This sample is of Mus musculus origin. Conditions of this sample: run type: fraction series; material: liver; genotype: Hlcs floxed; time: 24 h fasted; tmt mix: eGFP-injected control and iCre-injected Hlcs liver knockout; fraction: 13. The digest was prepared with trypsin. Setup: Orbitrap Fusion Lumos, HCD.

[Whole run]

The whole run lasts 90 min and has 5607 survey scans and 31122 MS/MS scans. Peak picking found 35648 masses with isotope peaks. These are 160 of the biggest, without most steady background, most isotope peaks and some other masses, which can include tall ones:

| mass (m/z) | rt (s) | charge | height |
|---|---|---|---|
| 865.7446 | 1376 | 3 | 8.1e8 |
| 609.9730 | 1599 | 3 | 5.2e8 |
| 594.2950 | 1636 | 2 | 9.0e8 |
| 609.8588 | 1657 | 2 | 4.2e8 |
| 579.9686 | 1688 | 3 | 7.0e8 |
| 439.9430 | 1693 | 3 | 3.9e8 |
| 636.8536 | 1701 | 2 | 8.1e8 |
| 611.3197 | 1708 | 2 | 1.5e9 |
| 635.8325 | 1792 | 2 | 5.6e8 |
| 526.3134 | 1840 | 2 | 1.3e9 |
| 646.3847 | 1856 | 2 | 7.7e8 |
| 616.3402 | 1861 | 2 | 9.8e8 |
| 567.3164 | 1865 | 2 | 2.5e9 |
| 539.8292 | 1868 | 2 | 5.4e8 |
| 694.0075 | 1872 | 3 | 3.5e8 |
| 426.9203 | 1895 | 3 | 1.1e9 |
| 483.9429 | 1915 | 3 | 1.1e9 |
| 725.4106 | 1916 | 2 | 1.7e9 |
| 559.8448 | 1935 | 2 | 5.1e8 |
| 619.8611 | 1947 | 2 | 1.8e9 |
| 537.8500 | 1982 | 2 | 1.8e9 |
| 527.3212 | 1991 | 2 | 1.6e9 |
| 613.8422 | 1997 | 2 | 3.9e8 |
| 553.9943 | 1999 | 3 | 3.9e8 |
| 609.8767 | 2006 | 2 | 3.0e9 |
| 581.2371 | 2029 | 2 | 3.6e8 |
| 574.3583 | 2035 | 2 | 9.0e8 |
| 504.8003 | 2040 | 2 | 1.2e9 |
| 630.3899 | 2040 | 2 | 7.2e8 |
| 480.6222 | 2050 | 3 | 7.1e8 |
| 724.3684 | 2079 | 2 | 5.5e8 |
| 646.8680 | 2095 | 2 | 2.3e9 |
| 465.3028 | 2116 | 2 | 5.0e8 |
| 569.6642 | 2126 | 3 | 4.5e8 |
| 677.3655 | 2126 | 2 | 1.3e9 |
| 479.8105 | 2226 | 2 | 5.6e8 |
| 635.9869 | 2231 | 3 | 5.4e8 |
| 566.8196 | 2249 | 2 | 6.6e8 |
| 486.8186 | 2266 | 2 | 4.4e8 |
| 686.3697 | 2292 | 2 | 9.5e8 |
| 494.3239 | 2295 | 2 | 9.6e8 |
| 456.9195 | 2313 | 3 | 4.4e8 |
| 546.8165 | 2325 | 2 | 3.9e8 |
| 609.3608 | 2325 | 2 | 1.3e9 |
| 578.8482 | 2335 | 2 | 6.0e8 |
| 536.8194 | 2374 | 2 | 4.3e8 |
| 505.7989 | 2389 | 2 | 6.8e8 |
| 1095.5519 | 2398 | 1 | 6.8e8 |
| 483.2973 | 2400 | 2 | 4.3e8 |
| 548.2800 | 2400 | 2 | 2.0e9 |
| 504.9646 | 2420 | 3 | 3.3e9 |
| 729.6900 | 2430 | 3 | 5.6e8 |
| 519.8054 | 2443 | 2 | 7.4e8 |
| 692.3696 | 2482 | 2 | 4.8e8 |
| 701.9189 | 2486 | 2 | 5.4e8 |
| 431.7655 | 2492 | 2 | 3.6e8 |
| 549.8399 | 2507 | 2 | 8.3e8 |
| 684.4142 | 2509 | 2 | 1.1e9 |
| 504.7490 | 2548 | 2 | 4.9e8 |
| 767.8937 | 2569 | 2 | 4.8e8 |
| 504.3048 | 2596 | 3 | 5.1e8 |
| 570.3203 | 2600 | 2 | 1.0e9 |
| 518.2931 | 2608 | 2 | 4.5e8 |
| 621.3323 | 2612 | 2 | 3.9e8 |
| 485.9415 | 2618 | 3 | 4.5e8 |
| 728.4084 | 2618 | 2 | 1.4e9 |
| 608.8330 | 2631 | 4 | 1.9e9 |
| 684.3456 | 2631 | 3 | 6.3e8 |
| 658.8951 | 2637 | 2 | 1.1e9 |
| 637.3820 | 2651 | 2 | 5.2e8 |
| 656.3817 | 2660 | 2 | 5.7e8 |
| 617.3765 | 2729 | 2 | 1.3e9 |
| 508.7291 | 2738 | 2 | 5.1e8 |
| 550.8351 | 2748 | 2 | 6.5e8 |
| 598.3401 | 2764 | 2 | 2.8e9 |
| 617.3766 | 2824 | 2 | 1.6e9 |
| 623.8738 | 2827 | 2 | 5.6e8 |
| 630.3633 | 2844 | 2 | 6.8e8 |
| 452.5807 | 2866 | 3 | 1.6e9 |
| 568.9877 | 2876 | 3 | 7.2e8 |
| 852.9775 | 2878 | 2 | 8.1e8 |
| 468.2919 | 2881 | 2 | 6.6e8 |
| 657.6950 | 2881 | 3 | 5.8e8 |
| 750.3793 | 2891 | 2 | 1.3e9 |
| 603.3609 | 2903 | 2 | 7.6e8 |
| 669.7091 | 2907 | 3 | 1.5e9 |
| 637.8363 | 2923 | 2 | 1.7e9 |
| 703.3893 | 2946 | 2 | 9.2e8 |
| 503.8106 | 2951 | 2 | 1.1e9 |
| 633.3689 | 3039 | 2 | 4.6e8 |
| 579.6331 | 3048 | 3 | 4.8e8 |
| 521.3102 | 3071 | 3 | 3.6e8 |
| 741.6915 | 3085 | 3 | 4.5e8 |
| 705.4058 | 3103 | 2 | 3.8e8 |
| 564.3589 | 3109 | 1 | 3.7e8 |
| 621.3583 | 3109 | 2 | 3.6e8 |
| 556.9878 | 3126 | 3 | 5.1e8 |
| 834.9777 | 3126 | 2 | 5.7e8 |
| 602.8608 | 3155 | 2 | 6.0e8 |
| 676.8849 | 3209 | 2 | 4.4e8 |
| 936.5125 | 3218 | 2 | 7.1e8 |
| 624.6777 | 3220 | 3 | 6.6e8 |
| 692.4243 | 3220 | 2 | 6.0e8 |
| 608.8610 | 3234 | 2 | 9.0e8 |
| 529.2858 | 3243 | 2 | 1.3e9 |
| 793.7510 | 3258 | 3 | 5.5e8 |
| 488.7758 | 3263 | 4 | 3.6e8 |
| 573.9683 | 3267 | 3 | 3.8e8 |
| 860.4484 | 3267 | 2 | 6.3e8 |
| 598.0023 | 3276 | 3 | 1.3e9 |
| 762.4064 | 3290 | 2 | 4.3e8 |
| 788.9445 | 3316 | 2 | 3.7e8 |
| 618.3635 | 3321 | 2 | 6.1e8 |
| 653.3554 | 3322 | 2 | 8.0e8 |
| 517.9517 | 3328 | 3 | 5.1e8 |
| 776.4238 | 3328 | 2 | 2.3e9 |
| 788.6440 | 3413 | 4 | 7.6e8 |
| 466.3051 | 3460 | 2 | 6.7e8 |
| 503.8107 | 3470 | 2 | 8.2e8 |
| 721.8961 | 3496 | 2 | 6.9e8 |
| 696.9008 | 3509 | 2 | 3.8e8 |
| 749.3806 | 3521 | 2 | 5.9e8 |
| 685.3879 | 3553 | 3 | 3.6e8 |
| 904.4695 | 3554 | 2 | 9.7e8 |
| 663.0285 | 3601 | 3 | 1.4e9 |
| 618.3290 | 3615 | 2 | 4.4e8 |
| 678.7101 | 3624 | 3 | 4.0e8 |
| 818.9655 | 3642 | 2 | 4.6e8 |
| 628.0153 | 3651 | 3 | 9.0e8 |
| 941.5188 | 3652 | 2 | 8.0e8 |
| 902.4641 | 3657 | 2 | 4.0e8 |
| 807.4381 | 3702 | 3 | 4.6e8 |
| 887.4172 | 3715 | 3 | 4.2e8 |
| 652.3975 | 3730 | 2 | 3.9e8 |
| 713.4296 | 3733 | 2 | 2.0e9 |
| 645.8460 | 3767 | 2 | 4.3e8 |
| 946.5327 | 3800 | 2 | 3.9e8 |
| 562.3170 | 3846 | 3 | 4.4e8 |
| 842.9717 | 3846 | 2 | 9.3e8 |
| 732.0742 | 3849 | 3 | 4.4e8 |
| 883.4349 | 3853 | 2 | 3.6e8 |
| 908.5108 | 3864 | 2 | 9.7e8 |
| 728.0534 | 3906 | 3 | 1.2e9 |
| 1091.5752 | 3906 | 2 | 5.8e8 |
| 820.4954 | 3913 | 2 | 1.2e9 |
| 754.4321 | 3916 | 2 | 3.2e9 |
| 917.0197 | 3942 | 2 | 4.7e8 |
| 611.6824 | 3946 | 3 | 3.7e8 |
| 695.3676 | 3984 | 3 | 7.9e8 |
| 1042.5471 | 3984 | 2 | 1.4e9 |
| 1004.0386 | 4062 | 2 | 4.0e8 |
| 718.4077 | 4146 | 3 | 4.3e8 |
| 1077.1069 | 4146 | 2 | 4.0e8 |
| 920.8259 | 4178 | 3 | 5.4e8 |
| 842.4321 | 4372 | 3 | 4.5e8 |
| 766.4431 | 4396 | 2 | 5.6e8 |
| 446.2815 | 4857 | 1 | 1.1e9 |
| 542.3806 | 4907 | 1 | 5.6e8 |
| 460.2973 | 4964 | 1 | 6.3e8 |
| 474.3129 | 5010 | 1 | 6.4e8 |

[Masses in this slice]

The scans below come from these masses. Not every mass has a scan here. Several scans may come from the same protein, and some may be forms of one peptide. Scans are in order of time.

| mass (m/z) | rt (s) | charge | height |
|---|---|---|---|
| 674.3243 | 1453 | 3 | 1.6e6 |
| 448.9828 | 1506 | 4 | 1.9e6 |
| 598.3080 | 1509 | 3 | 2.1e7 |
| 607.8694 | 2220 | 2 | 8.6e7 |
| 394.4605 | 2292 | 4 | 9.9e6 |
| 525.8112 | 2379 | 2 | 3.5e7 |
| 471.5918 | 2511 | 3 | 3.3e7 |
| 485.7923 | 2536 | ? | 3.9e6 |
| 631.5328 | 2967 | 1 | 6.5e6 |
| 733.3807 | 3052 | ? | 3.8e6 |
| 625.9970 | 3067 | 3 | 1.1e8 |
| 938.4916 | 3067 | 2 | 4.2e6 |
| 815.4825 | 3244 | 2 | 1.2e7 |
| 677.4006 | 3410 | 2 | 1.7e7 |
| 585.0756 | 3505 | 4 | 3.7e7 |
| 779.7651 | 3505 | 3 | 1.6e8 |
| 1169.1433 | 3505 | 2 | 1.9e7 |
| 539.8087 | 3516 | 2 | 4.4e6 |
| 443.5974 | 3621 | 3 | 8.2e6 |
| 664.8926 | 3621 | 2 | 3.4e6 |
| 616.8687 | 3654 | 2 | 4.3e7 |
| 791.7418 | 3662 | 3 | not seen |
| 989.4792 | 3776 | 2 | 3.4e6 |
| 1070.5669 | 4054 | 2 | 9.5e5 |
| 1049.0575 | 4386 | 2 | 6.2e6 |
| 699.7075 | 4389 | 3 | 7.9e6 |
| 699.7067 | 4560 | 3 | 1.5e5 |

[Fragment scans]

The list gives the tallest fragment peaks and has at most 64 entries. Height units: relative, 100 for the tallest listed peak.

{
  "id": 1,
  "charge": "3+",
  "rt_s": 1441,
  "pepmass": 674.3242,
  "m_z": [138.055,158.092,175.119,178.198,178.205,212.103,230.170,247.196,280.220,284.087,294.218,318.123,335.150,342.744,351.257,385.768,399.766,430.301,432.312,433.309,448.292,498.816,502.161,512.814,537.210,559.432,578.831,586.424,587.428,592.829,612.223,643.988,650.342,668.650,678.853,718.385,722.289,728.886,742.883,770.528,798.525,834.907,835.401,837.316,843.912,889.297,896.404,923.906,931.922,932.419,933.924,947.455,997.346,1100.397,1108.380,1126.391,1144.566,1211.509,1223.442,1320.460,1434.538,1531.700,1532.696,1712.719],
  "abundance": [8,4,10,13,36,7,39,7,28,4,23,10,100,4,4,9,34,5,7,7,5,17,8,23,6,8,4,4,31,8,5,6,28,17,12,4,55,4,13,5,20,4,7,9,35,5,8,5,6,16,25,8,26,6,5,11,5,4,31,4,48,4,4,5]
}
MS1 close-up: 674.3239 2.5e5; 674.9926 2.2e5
Putative IDs:
#1 (tmt)-K(tmt)PNPEC(cam)DGQSDC(cam)R | 99%
Source protein: Transmembrane protease serine 6 (Tmprss6, Q9DBI0)
Peaks accounted for:
ion	m/z
y1	175.119
y2	335.150
y4	537.210
y6	722.289
y7	837.316
y8	997.346
y9	1126.391
y10	1223.442
y10++	612.223
y12	1434.538
b1	587.428
b1++	294.218
b2++	342.744
b3	798.525
b3++	399.766
b4++	448.292
b5++	512.814
b6++	592.829
b7++	650.342
b8++	678.853
b9++	742.883
b11++	843.912
y1-NH3	158.092
y2-NH3	318.123
y9-H2O	1108.380
y11-NH3	1320.460
b11-H2O++	834.907
b11-NH3++	835.401
a1	559.432
a3	770.528
parent-NH3+++	668.650
int. PN	212.103
int. PEC(cam)D	502.161
intact tag	230.170

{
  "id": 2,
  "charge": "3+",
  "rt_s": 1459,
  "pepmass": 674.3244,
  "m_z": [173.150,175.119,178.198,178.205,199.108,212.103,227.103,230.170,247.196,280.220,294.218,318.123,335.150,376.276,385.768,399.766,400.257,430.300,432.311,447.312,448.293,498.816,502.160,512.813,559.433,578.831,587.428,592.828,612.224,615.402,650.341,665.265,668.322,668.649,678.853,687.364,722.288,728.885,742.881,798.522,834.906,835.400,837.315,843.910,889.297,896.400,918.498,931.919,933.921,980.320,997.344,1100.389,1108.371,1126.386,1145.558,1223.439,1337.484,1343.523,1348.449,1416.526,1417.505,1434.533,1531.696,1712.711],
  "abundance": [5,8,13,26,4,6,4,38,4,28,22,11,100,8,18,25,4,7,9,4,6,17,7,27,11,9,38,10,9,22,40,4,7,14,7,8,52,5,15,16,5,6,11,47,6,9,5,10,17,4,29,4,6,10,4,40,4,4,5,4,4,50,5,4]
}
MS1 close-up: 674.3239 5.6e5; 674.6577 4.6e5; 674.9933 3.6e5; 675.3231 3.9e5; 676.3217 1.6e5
The same precursor as scan 1 and at about the same time. The peaks in common include that scan's y2, y6, y7, y8, y9, y10, y10++ and y12.
Putative IDs:
#1 (tmt)-K(tmt)PNPEC(cam)DGQSDC(cam)R | 99%
Source protein: Transmembrane protease serine 6 (Tmprss6, Q9DBI0)
Peaks accounted for:
ion	m/z
y1	175.119
y2	335.150
y5	665.265
y6	722.288
y7	837.315
y8	997.344
y9	1126.386
y10	1223.439
y10++	612.224
y11	1337.484
y12	1434.533
b1	587.428
b1++	294.218
b3	798.522
b3++	399.766
b4++	448.293
b5++	512.813
b6++	592.828
b7++	650.341
b8++	678.853
b9++	742.881
b11++	843.910
y2-NH3	318.123
y8-NH3	980.320
y9-H2O	1108.371
y12-H2O	1416.526
y12-NH3	1417.505
b11-H2O++	834.906
b11-NH3++	835.400
a1	559.433
parent-H2O+++	668.322
parent-NH3+++	668.649
int. PE-CO	199.108
int. PN	212.103
int. PE	227.103
int. PEC(cam)D	502.160
intact tag	230.170

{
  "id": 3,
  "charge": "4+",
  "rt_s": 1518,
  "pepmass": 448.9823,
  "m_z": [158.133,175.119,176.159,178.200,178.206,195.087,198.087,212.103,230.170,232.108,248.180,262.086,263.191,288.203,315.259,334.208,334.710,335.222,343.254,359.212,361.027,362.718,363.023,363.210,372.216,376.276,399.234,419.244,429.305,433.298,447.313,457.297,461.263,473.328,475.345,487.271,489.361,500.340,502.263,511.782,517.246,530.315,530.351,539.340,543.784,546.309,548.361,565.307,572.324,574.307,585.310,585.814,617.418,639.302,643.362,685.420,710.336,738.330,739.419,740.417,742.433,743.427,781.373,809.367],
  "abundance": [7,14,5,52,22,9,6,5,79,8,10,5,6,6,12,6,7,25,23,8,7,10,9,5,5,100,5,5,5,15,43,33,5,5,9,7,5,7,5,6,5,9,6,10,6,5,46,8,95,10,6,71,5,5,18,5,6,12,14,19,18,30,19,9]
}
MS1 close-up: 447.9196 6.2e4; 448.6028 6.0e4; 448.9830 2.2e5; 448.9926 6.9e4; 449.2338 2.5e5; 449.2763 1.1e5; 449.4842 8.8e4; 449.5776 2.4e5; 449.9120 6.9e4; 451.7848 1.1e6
Putative IDs:
#1 (tmt)-INDAM(ox)NM(ox)GHTAK(tmt) | 99%
Source protein: Ubiquinone biosynthesis protein COQ9, mitochondrial (Coq9, Q8K1Z0)
Peaks accounted for:
ion	m/z
y1	376.276
y2	447.313
y3	548.361
y4	685.420
y7++	502.263
b1	343.254
b2	457.297
b3	572.324
b4	643.362
y3-H2O	530.351
y4-H2O++	334.208
y5-H2O++	362.718
y5-NH3++	363.210
a1	315.259
a2	429.305
int. GH	195.087
int. M(ox)N	262.086
intact tag	230.170

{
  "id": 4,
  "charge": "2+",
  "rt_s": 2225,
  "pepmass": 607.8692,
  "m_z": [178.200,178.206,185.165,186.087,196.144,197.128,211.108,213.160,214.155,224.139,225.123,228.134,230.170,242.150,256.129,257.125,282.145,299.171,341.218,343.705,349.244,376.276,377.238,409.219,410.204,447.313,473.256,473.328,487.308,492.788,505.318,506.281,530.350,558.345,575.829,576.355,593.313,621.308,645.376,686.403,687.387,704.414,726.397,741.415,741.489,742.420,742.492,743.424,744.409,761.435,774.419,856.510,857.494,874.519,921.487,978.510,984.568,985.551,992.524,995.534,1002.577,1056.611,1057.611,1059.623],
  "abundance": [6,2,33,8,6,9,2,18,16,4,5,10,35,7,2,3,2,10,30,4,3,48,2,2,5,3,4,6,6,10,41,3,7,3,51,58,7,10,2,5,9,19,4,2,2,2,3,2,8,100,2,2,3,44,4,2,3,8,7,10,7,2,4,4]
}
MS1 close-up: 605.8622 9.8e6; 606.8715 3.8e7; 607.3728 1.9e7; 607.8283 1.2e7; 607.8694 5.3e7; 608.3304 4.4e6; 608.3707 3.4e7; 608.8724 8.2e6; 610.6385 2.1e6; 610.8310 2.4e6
Putative IDs:
#1 LVQLGQAEK(tmt) | 99%
Source protein: Ubiquinone biosynthesis protein COQ9, mitochondrial (Coq9, Q8K1Z0)
Peaks accounted for:
ion	m/z
y1	376.276
y2	505.318
y3	576.355
y4	704.414
y5	761.435
y6	874.519
y7	1002.577
b2	213.160
b3	341.218
y2-H2O	487.308
y3-H2O	558.345
y4-H2O	686.403
y4-NH3	687.387
y4-H2O++	343.705
y5-H2O	743.424
y5-NH3	744.409
y6-H2O	856.510
y6-NH3	857.494
y7-H2O	984.568
y7-NH3	985.551
y7-H2O++	492.788
a2	185.165
int. GQ	186.087
int. QL-CO	214.155
int. VQ	228.134
int. QL	242.150
int. GQA	257.125
int. QLG	299.171
intact tag	230.170

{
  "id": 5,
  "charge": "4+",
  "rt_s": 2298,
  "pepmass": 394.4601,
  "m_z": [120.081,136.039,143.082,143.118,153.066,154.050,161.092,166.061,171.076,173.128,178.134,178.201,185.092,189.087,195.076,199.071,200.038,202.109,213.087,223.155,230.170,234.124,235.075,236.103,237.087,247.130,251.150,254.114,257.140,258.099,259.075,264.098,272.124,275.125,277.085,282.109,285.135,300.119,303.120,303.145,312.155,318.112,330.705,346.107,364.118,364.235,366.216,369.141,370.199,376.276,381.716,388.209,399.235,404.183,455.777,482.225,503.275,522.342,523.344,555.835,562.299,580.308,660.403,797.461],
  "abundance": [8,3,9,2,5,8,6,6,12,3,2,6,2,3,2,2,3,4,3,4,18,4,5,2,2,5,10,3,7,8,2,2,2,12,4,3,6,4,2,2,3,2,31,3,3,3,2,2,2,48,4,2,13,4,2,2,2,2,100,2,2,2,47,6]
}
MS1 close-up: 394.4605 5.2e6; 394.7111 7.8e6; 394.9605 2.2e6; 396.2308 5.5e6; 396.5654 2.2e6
Putative IDs:
#1 TSM(ox)ESLIHHFK(tmt) | 99%
Source protein: NADH dehydrogenase [ubiquinone] iron-sulfur protein 2, mitochondrial (Ndufs2, Q91WD5)
Peaks accounted for:
ion	m/z
y1	376.276
y2	523.344
y3	660.403
y3++	330.705
y4	797.461
y4++	399.235
y5++	455.777
y7++	555.835
b2	189.087
b2-H2O	171.076
b3-CH4SO	272.124
b3-H2O	318.112
a2	161.092
int. IH-CO	223.155
int. SM(ox)	235.075
int. HH-CO	247.130
int. IH	251.150
int. HF-CO	257.140
int. M(ox)E-H2O	259.075
int. HH	275.125
int. M(ox)E	277.085
int. HF	285.135
int. SM(ox)E-H2O	346.107
int. SM(ox)E	364.118
int. LIH	364.235
int. IHH	388.209
Imm-F	120.081
intact tag	230.170

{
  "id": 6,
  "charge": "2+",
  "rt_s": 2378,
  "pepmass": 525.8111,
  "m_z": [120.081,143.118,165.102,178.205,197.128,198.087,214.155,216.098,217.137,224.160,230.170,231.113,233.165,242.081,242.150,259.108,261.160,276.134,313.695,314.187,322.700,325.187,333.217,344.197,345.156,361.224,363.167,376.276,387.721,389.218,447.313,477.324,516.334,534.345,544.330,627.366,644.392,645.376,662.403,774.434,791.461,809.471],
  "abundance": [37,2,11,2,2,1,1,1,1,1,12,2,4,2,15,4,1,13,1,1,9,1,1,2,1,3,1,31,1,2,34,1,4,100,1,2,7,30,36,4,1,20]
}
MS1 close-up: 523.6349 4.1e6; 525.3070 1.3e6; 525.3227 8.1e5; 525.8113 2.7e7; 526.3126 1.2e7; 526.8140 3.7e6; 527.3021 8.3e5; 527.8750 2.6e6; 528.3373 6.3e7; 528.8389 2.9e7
Putative IDs:
#1 AGIFQSAK(tmt) | 99%
Source protein: Cytochrome c oxidase subunit 6C (Cox6c, Q9CPQ1)
Peaks accounted for:
ion	m/z
y1	376.276
y2	447.313
y3	534.345
y4	662.403
y5	809.471
b3	242.150
b4	389.218
y3-H2O	516.334
y4-H2O	644.392
y4-NH3	645.376
y4-H2O++	322.700
y5-H2O	791.461
a3	214.155
a4	361.224
int. QS-H2O	198.087
int. QS	216.098
int. IF-CO	233.165
int. IF	261.160
int. FQ	276.134
int. FQS-H2O	345.156
int. FQS	363.167
Imm-F	120.081
intact tag	230.170

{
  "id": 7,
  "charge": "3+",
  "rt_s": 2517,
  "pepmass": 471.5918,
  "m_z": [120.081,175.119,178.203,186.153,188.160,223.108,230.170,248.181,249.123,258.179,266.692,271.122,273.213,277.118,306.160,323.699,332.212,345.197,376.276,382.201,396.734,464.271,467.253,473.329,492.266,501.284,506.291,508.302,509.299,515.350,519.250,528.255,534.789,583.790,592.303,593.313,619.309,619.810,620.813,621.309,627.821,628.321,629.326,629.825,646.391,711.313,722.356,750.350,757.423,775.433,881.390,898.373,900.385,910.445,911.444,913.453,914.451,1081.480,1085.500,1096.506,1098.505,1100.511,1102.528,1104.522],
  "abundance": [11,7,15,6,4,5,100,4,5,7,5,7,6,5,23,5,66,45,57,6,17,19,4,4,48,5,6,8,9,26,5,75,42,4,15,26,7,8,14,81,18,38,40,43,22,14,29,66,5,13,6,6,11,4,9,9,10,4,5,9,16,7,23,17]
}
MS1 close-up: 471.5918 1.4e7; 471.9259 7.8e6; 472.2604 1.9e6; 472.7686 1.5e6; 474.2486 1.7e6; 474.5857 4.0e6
Putative IDs:
#1 (tmt)-DFEEMRK(tmt) | 99%
Source protein: Cytochrome c oxidase subunit 6C (Cox6c, Q9CPQ1)
Peaks accounted for:
ion	m/z
y1	376.276
y2++	266.692
y3++	332.212
y4++	396.734
y6++	534.789
b1	345.197
b2	492.266
b3	621.309
b4	750.350
b5	881.390
b6++	519.250
y2-NH3	515.350
y2-NH3++	258.179
y3-NH3	646.391
y3-NH3++	323.699
y4-NH3	775.433
a2	464.271
a3	593.313
a4	722.356
int. FE-CO	249.123
int. FE	277.118
Imm-F	120.081
intact tag	230.170

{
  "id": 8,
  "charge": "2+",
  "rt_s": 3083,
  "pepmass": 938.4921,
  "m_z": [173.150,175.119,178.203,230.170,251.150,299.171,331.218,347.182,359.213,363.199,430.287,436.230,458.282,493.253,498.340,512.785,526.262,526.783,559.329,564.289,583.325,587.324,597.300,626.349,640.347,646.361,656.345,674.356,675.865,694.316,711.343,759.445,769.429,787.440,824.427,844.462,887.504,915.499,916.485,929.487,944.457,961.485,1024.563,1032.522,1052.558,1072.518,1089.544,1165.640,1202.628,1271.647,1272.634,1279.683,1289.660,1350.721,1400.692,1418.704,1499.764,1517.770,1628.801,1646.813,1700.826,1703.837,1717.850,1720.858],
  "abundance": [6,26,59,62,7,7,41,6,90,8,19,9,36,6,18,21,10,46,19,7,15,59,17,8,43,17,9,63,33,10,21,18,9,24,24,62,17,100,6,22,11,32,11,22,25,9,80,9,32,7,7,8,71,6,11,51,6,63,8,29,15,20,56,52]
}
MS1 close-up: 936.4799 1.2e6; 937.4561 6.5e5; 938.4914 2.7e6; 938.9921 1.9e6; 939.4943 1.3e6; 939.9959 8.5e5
Putative IDs:
#1 (tmt)-EVESIGAHLNAYSTR | 99%
Source protein: Cytochrome b-c1 complex subunit 1, mitochondrial (Uqcrc1, Q9CZ13)
Peaks accounted for:
ion	m/z
y1	175.119
y3	363.199
y4	526.262
y5	597.300
y6	711.343
y7	824.427
y8	961.485
y9	1032.522
y10	1089.544
y11	1202.628
y12	1289.660
y13	1418.704
y14	1517.770
b1	359.213
b2	458.282
b3	587.324
b4	674.356
b5	787.440
b6	844.462
b7	915.499
b8	1052.558
b8++	526.783
b9	1165.640
b9++	583.325
b10	1279.683
b10++	640.347
b11	1350.721
b11++	675.865
y6-NH3	694.316
y8-NH3	944.457
y10-NH3	1072.518
y12-H2O	1271.647
y12-NH3	1272.634
y13-H2O	1400.692
y14-H2O	1499.764
b4-H2O	656.345
b5-H2O	769.429
a1	331.218
a2	430.287
a3	559.329
a4	646.361
a5	759.445
a7	887.504
a8	1024.563
parent-H2O++	929.487
int. HL	251.150
int. LNA	299.171
int. AHLN	436.230
intact tag	230.170

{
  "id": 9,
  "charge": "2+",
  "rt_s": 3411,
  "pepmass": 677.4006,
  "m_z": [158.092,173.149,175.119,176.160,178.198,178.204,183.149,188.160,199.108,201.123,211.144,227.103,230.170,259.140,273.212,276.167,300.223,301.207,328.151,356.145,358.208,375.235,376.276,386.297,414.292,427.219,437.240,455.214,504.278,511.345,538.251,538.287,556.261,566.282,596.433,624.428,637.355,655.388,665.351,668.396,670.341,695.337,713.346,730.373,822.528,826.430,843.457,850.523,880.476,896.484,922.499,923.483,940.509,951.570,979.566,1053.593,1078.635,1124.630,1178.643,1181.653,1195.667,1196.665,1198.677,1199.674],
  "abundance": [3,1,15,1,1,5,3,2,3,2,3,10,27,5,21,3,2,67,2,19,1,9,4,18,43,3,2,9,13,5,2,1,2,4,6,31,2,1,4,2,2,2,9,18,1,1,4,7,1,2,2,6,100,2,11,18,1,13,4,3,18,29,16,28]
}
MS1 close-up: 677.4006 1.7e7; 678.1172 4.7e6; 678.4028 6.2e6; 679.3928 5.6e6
Putative IDs:
#1 (tmt)-AIPLPEEVTR | 99%
Source protein: Elongation factor-like GTPase 1 (Efl1, Q8C0D5)
Peaks accounted for:
ion	m/z
y1	175.119
y2	276.167
y3	375.235
y4	504.278
y6	730.373
y7	843.457
y8	940.509
y9	1053.593
b1	301.207
b2	414.292
b3	511.345
b4	624.428
b6	850.523
b7	979.566
b8	1078.635
y1-NH3	158.092
y2-NH3	259.140
y3-NH3	358.208
y6-NH3	713.346
y7-NH3	826.430
y8-H2O	922.499
y8-NH3	923.483
a1	273.212
a2	386.297
a4	596.433
a6	822.528
a7	951.570
parent-H2O++	668.396
int. IP-CO	183.149
int. PE-CO	199.108
int. VT	201.123
int. IP	211.144
int. PE	227.103
int. PEE	356.145
int. PLPE	437.240
int. PEEV	455.214
int. PEEVT	556.261
int. PLPEE	566.282
int. PLPEEV	665.351
intact tag	230.170

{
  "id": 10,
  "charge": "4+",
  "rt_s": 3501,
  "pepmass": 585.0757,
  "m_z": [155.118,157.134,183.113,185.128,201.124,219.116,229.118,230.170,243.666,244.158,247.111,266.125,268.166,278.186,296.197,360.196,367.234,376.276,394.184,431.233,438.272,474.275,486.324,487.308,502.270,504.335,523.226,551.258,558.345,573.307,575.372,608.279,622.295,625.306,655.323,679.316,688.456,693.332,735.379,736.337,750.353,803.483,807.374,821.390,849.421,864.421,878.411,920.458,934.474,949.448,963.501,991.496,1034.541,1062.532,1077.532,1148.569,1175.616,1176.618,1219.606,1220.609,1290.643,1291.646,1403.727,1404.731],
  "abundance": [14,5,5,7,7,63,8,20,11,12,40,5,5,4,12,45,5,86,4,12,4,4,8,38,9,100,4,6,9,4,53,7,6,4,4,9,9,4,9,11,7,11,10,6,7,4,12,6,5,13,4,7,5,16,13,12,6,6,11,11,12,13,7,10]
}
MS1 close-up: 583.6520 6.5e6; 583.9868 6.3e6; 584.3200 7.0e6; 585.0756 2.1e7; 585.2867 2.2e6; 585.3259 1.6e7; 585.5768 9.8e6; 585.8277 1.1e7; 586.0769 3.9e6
Putative IDs:
#1 M(ox)VLAAAGGVEHQQLLDLAQK(tmt) | 99%
Source protein: Cytochrome b-c1 complex subunit 1, mitochondrial (Uqcrc1, Q9CZ13)
Peaks accounted for:
ion	m/z
y1	376.276
y2	504.335
y3	575.372
y4	688.456
y5	803.483
b2	247.111
b3	360.196
b4	431.233
b5	502.270
b6	573.307
y2-H2O	486.324
y2-NH3	487.308
y2-NH3++	244.158
y3-NH3	558.345
b2-CH4SO	183.113
b3-CH4SO	296.197
b4-CH4SO	367.234
b5-CH4SO	438.272
a2	219.116
a5	474.275
int. LA-CO	157.134
int. LA	185.128
int. VE-CO	201.124
int. VE	229.118
int. HQ	266.125
int. HQQ	394.184
int. EHQQ	523.226
intact tag	230.170

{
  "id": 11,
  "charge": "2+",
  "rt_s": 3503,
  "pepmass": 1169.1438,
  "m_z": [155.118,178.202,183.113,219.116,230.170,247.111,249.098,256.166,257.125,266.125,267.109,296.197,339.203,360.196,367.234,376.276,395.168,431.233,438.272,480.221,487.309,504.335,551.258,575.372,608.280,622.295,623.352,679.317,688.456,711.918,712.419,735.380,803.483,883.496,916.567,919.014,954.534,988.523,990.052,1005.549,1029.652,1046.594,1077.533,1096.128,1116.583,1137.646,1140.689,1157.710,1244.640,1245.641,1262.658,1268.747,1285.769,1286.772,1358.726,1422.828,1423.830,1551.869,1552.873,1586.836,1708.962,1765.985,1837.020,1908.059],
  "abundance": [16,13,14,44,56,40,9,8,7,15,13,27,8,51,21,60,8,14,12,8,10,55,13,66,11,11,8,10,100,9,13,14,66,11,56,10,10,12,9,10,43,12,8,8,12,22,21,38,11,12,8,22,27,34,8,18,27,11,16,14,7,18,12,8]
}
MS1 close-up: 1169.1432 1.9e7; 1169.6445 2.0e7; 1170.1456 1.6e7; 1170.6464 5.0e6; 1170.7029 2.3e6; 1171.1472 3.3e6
The same neutral mass as scan 10, in a different charge state and at about the same time. Shared peaks include that scan's b2, b3, b4, y1, y2, y3, y4 and y5.
Putative IDs:
#1 M(ox)VLAAAGGVEHQQLLDLAQK(tmt) | 99%
Source protein: Cytochrome b-c1 complex subunit 1, mitochondrial (Uqcrc1, Q9CZ13)
Peaks accounted for:
ion	m/z
y1	376.276
y2	504.335
y3	575.372
y4	688.456
y5	803.483
y6	916.567
y7	1029.652
y8	1157.710
y9	1285.769
y10	1422.828
y10++	711.918
y11	1551.869
b2	247.111
b3	360.196
b4	431.233
y2-NH3	487.309
y8-NH3	1140.689
y9-NH3	1268.747
b2-CH4SO	183.113
b3-CH4SO	296.197
b4-CH4SO	367.234
b5-CH4SO	438.272
b8-CH4SO	623.352
b11-CH4SO	988.523
b12-CH4SO	1116.583
b13-CH4SO	1244.640
a2	219.116
int. EH-H2O	249.098
int. LAA	256.166
int. QQ	257.125
int. HQ	266.125
int. EH	267.109
int. EHQ	395.168
intact tag	230.170
y10++ iso1	712.419
b13-CH4SO iso1	1245.641
y9 iso1	1286.772
y10 iso1	1423.830
y11 iso1	1552.873

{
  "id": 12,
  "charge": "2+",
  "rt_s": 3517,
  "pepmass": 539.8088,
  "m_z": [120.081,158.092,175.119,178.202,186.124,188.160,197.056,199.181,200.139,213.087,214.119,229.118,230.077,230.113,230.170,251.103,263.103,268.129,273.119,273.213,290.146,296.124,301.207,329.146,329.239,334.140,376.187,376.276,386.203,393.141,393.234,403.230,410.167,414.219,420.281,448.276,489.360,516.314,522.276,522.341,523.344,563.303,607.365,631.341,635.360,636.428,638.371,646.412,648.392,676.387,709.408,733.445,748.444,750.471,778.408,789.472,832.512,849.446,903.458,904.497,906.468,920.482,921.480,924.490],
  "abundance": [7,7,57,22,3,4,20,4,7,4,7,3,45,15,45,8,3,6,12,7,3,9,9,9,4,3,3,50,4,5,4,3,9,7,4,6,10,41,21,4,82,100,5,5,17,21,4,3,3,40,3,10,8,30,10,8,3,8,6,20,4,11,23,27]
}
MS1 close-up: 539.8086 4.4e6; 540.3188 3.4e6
Putative IDs:
#1 (tmt)-AFDIIDR | 99%
Source protein: Nuclear pore complex protein Nup93 (Nup93, Q8BJ71)
Peaks accounted for:
ion	m/z
y1	175.119
y2	290.146
y3	403.230
y4	516.314
y5	631.341
y6	778.408
b1	301.207
b2	448.276
b3	563.303
b4	676.387
b5	789.472
b6	904.497
y1-NH3	158.092
y2-NH3	273.119
y3-NH3	386.203
a1	273.213
a2	420.281
a4	648.392
int. FDI	376.187
Imm-F	120.081
intact tag	230.170

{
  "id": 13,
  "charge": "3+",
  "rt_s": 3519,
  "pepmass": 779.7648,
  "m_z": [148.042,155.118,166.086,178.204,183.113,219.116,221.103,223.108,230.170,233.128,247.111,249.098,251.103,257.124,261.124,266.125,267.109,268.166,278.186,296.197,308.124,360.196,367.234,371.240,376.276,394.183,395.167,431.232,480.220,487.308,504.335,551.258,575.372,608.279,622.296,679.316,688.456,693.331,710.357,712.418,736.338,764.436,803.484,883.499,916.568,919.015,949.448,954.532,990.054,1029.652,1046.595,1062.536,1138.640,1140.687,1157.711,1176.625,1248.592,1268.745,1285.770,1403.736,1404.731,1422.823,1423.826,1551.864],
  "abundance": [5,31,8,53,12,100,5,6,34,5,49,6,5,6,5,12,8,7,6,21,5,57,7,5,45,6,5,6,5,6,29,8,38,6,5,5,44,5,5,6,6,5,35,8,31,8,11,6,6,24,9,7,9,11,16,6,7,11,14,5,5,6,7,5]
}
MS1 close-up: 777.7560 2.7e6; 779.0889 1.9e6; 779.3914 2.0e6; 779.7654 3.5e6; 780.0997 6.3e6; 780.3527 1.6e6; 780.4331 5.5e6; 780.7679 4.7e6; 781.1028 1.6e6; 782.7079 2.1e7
The same neutral mass as scan 11, in a different charge state and at about the same time. The peaks in common include scan 11's y4, y5, y6, y7, y8, y9, y10 and y11.
Putative IDs:
#1 M(ox)VLAAAGGVEHQQLLDLAQK(tmt) | 99%
Source protein: Cytochrome b-c1 complex subunit 1, mitochondrial (Uqcrc1, Q9CZ13)
Peaks accounted for:
ion	m/z
y1	376.276
y2	504.335
y3	575.372
y4	688.456
y5	803.484
y6	916.568
y7	1029.652
y8	1157.711
y9	1285.770
y10	1422.823
y11	1551.864
b2	247.111
b3	360.196
b4	431.232
y2-NH3	487.308
y8-NH3	1140.687
y9-NH3	1268.745
b2-CH4SO	183.113
b3-CH4SO	296.197
b4-CH4SO	367.234
a2	219.116
int. EH-H2O	249.098
int. QQ	257.124
int. HQ	266.125
int. EH	267.109
int. HQQ	394.183
int. EHQ	395.167
intact tag	230.170
y10 iso1	1423.826

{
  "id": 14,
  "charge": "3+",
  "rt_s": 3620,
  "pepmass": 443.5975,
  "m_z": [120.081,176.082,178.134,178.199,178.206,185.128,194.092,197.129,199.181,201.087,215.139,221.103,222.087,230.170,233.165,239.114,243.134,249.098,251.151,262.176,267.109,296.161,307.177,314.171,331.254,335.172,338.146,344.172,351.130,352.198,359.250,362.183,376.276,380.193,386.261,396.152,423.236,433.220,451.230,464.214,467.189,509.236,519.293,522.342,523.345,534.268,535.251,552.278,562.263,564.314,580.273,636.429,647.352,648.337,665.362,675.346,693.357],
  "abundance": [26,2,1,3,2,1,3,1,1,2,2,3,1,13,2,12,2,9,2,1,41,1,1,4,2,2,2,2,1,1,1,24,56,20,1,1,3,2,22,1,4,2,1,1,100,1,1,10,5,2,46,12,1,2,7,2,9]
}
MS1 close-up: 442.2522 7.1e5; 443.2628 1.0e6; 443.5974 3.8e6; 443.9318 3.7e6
Putative IDs:
#1 HELAEIIFK(tmt) | 99%
Source protein: Small ribosomal subunit protein uS17m (Mrps17, Q9CQE3)
Peaks accounted for:
ion	m/z
y1	376.276
y2	523.345
y2++	262.176
y3	636.429
b2	267.109
b3	380.193
b4	451.230
b5	580.273
b6	693.357
y1-NH3	359.250
b2-H2O	249.098
b3-H2O	362.183
b4-H2O	433.220
b5-H2O	562.263
b6-H2O	675.346
a2	239.114
a3	352.198
a4	423.236
a5	552.278
a6	665.362
int. LA	185.128
int. AE	201.087
int. EL-CO	215.139
int. EL	243.134
int. ELA-H2O	296.161
int. ELA	314.171
Imm-F	120.081
intact tag	230.170

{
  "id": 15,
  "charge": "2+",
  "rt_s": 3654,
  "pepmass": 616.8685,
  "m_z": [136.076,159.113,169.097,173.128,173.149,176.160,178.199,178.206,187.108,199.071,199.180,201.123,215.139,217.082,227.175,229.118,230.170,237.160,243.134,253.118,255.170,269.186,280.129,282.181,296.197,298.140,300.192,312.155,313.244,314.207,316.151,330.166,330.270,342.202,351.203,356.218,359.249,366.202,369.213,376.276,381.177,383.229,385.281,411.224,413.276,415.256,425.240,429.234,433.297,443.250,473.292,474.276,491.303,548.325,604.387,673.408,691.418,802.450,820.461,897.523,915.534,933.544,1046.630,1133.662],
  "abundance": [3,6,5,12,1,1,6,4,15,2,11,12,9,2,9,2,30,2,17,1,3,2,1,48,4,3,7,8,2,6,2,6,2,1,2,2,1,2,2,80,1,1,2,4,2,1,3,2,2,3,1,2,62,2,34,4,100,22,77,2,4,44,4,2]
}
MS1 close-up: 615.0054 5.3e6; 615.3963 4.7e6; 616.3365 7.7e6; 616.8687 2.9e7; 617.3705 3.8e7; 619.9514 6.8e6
Putative IDs:
#1 VSILESLDK(tmt) | 99%
Source protein: cAMP-dependent protein kinase type I-alpha regulatory subunit (Prkar1a, Q9DBC7)
Peaks accounted for:
ion	m/z
y1	376.276
y2	491.303
y3	604.387
y4	691.418
y5	820.461
y6	933.544
y7	1046.630
y8	1133.662
b2	187.108
b3	300.192
b4	413.276
y1-NH3	359.249
y2-H2O	473.292
y2-NH3	474.276
y4-H2O	673.408
y5-H2O	802.450
y6-H2O	915.534
b2-H2O	169.097
b3-H2O	282.181
a2	159.113
a4	385.281
int. SI-CO	173.128
int. ES-H2O	199.071
int. IL-CO	199.180
int. SI	201.123
int. LE-CO	215.139
int. ES	217.082
int. IL	227.175
int. LD	229.118
int. LE	243.134
int. SIL-H2O	296.197
int. SLD-H2O	298.140
int. LES-H2O	312.155
int. SIL	314.207
int. SLD	316.151
int. LES	330.166
int. ILE	356.218
int. SILE	443.250
intact tag	230.170

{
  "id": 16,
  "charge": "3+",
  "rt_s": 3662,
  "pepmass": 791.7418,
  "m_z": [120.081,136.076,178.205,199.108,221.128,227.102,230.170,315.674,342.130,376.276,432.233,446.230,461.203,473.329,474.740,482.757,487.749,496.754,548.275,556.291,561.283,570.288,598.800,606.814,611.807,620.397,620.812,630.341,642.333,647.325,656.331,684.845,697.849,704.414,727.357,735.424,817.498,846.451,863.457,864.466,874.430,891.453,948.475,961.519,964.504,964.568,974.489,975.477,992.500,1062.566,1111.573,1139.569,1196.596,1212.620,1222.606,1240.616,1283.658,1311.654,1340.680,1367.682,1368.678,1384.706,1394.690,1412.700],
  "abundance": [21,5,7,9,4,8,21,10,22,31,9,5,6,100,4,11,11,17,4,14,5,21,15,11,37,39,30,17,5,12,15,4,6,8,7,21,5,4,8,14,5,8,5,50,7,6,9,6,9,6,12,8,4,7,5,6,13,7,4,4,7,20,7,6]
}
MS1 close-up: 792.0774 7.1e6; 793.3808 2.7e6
Putative IDs:
#1 (tmt)-REDGGFTFTATPEDFPK(tmt) | 99%
Source protein: Transducin beta-like protein 2 (Tbl2, Q9R099)
Peaks accounted for:
ion	m/z
y1	376.276
y2	473.329
y3	620.397
y4	735.424
y5	864.466
y6	961.519
y7	1062.566
b3	630.341
b3++	315.674
b6	891.453
b6++	446.230
b7	992.500
b7++	496.754
b8	1139.569
b8++	570.288
b9	1240.616
b9++	620.812
b10	1311.654
b10++	656.331
b11	1412.700
y5-H2O	846.451
b5-NH3	727.357
b6-NH3	874.430
b7-H2O	974.489
b7-NH3	975.477
b7-H2O++	487.749
b8-H2O++	561.283
b9-H2O	1222.606
b9-H2O++	611.807
b10-H2O++	647.325
b11-H2O	1394.690
b11-H2O++	697.849
a6	863.457
a7	964.504
a8	1111.573
a9	1212.620
a10	1283.658
a11	1384.706
int. TP	199.108
int. PE	227.102
int. PED	342.130
Imm-F	120.081
intact tag	230.170

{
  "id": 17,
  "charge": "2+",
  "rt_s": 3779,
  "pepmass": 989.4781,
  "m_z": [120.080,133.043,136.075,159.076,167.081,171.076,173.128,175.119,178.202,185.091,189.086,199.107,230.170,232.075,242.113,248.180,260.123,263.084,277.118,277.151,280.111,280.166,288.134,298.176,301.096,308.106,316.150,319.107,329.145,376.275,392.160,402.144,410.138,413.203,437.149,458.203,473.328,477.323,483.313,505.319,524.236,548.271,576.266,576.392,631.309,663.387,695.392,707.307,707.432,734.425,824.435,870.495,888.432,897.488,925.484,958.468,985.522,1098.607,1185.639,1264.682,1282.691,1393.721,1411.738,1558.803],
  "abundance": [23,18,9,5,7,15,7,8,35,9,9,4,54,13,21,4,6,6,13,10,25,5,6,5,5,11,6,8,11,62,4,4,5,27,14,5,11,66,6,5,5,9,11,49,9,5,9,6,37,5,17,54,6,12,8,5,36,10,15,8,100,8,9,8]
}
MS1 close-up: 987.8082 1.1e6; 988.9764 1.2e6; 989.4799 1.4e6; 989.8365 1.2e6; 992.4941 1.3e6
Putative IDs: unknown

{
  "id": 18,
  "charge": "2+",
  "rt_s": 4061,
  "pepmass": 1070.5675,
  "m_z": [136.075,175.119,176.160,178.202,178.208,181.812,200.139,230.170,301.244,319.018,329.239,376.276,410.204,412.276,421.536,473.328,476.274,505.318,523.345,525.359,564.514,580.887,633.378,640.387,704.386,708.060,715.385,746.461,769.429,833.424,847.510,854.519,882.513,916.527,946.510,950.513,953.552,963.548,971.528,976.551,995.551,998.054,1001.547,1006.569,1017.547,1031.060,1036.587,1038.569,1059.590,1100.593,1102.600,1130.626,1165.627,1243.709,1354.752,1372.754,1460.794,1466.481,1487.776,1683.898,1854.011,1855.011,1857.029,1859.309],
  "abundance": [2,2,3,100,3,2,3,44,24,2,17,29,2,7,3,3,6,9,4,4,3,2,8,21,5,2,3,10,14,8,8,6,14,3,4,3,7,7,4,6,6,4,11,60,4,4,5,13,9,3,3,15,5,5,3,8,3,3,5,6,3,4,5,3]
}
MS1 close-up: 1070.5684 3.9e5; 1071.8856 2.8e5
Putative IDs:
#1 (tmt)-VM(ox)LDELAM(ox)ETLQEK(tmt) | 99%
Source protein: GRIP1-associated protein 1 (Gripap1, Q8VD04)
Peaks accounted for:
ion	m/z
y1	376.276
y2	505.318
y3	633.378
y4	746.461
y5	847.510
y6	976.551
b1	329.239
b2	476.274
b4	704.386
b5	833.424
b6	946.510
b7	1017.547
y7-CH4SO	1059.590
y8-CH4SO	1130.626
y9-CH4SO	1243.709
y10-CH4SO	1372.754
y11-CH4SO	1487.776
b2-CH4SO	412.276
b3-CH4SO	525.359
b4-CH4SO	640.387
b5-CH4SO	769.429
b6-CH4SO	882.513
b7-CH4SO	953.552
b8-CH4SO	1100.593
a1	301.244
parent-CH4SO++	1038.569
intact tag	230.170

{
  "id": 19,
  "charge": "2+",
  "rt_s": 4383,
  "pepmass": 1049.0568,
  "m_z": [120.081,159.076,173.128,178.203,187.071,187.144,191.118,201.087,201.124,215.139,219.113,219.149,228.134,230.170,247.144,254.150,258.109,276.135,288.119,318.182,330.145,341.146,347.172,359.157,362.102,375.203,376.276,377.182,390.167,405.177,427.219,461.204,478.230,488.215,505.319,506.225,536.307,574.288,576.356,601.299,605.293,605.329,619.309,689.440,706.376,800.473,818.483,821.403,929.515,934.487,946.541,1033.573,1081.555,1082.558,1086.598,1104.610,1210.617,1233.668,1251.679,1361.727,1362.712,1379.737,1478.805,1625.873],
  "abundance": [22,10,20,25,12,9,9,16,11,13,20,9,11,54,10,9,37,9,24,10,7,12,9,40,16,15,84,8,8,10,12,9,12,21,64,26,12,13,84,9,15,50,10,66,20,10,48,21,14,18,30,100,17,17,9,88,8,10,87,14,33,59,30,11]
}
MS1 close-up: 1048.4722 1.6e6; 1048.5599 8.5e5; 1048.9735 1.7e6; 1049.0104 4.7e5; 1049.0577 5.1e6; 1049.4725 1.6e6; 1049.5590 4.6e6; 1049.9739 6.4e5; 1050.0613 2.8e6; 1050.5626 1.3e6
Putative IDs:
#1 ITGEAFVQFASQELAEK(tmt) | 99%
Source protein: Heterogeneous nuclear ribonucleoprotein F (Hnrnpf, Q9Z2X1)
Peaks accounted for:
ion	m/z
y1	376.276
y2	505.319
y3	576.356
y4	689.440
y5	818.483
y6	946.541
y7	1033.573
y8	1104.610
y9	1251.679
y10	1379.737
y11	1478.805
y12	1625.873
b2	215.139
b6	619.309
y5-H2O	800.473
y6-NH3	929.515
y8-H2O	1086.598
y9-H2O	1233.668
y10-H2O	1361.727
y10-NH3	1362.712
b3-H2O	254.150
b6-H2O	601.299
a2	187.144
int. TG	159.076
int. GE	187.071
int. AF-CO	191.118
int. EA	201.087
int. AF	219.113
int. FV-CO	219.149
int. VQ	228.134
int. FV	247.144
int. QE	258.109
int. QF	276.135
int. TGE	288.119
int. AFV	318.182
int. QFA	347.172
int. TGEA	359.157
int. FVQ	375.203
int. GEAF	405.177
Imm-F	120.081
intact tag	230.170

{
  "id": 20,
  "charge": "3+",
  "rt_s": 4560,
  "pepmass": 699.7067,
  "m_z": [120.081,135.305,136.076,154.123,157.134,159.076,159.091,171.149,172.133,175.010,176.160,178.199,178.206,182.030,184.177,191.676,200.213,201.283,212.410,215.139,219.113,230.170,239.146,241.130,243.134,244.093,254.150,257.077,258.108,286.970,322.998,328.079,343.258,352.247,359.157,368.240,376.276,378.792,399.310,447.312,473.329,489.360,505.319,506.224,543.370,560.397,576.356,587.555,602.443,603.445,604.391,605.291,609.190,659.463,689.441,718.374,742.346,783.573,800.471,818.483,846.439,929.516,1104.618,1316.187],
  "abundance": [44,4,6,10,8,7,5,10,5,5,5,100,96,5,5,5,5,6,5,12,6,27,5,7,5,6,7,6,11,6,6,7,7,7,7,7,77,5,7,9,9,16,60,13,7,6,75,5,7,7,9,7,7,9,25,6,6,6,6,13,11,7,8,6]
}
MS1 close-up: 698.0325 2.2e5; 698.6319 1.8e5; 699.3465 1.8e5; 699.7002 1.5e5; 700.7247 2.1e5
The same neutral mass as scan 19, at another charge, but 3 min later. The peaks in common include that scan's b2, y1, y2, y3, y4, y5 and y8.
Putative IDs:
#1 ITGEAFVQFASQELAEK(tmt) | 99%
Source protein: Heterogeneous nuclear ribonucleoprotein F (Hnrnpf, Q9Z2X1)
Peaks accounted for:
ion	m/z
y1	376.276
y2	505.319
y3	576.356
y4	689.441
y5	818.483
y8	1104.618
b2	215.139
b7	718.374
b8	846.439
y5-H2O	800.471
y6-NH3	929.516
b3-H2O	254.150
int. GEA	258.108
int. TGEA	359.157
Imm-F	120.081
intact tag	230.170

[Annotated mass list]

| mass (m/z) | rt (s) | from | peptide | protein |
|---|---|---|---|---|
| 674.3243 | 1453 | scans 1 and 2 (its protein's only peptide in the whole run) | (tmt)-K(tmt)PNPEC(cam)DGQSDC(cam)R | Tmprss6 (rests on one peptide) |
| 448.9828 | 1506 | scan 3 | (tmt)-INDAM(ox)NM(ox)GHTAK(tmt) | Coq9 |
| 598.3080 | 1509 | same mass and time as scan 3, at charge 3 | (tmt)-INDAM(ox)NM(ox)GHTAK(tmt) | Coq9 |
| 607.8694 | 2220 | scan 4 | LVQLGQAEK(tmt) | Coq9 |
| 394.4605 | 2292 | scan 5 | TSM(ox)ESLIHHFK(tmt) | Ndufs2 |
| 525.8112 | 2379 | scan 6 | AGIFQSAK(tmt) | Cox6c |
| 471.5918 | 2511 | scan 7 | (tmt)-DFEEMRK(tmt) | Cox6c |
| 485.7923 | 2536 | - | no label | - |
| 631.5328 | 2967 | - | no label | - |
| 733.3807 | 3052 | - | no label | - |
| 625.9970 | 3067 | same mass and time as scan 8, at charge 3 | (tmt)-EVESIGAHLNAYSTR | Uqcrc1 |
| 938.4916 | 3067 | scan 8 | (tmt)-EVESIGAHLNAYSTR | Uqcrc1 |
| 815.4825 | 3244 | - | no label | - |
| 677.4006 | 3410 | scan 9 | (tmt)-AIPLPEEVTR | Efl1 |
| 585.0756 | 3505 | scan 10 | M(ox)VLAAAGGVEHQQLLDLAQK(tmt) | Uqcrc1 |
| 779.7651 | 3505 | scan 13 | M(ox)VLAAAGGVEHQQLLDLAQK(tmt) | Uqcrc1 |
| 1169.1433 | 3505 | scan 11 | M(ox)VLAAAGGVEHQQLLDLAQK(tmt) | Uqcrc1 |
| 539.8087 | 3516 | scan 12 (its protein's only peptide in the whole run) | (tmt)-AFDIIDR | Nup93 (rests on one peptide) |
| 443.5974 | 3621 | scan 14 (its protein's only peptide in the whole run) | HELAEIIFK(tmt) | Mrps17 (rests on one peptide) |
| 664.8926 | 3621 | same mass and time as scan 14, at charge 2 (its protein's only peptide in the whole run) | HELAEIIFK(tmt) | Mrps17 (rests on one peptide) |
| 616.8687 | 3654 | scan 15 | VSILESLDK(tmt) | Prkar1a |
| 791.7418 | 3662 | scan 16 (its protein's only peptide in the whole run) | (tmt)-REDGGFTFTATPEDFPK(tmt) | Tbl2 (rests on one peptide) |
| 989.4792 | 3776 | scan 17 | no label | - |
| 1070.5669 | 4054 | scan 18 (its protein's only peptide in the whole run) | (tmt)-VM(ox)LDELAM(ox)ETLQEK(tmt) | Gripap1 (rests on one peptide) |
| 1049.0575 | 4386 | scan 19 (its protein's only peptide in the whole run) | ITGEAFVQFASQELAEK(tmt) | Hnrnpf (rests on one peptide) |
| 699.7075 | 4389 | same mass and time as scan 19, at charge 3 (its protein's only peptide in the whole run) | ITGEAFVQFASQELAEK(tmt) | Hnrnpf (rests on one peptide) |
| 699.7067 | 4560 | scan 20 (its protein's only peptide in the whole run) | ITGEAFVQFASQELAEK(tmt) | Hnrnpf (rests on one peptide) |

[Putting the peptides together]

- Scans 3 and 4: 2 peptides of Ubiquinone biosynthesis protein COQ9, mitochondrial (Coq9, Q8K1Z0). These scans cover residues 162-170 and 272-283 of its 313 residues.
- Scans 6 and 7: 2 peptides of Cytochrome c oxidase subunit 6C (Cox6c, Q9CPQ1). These scans cover residues 62-76 of its 76 residues.
- Scans 8, 10, 11 and 13: 2 peptides of Cytochrome b-c1 complex subunit 1, mitochondrial (Uqcrc1, Q9CZ13). These scans cover residues 112-126 and 229-248 of its 480 residues.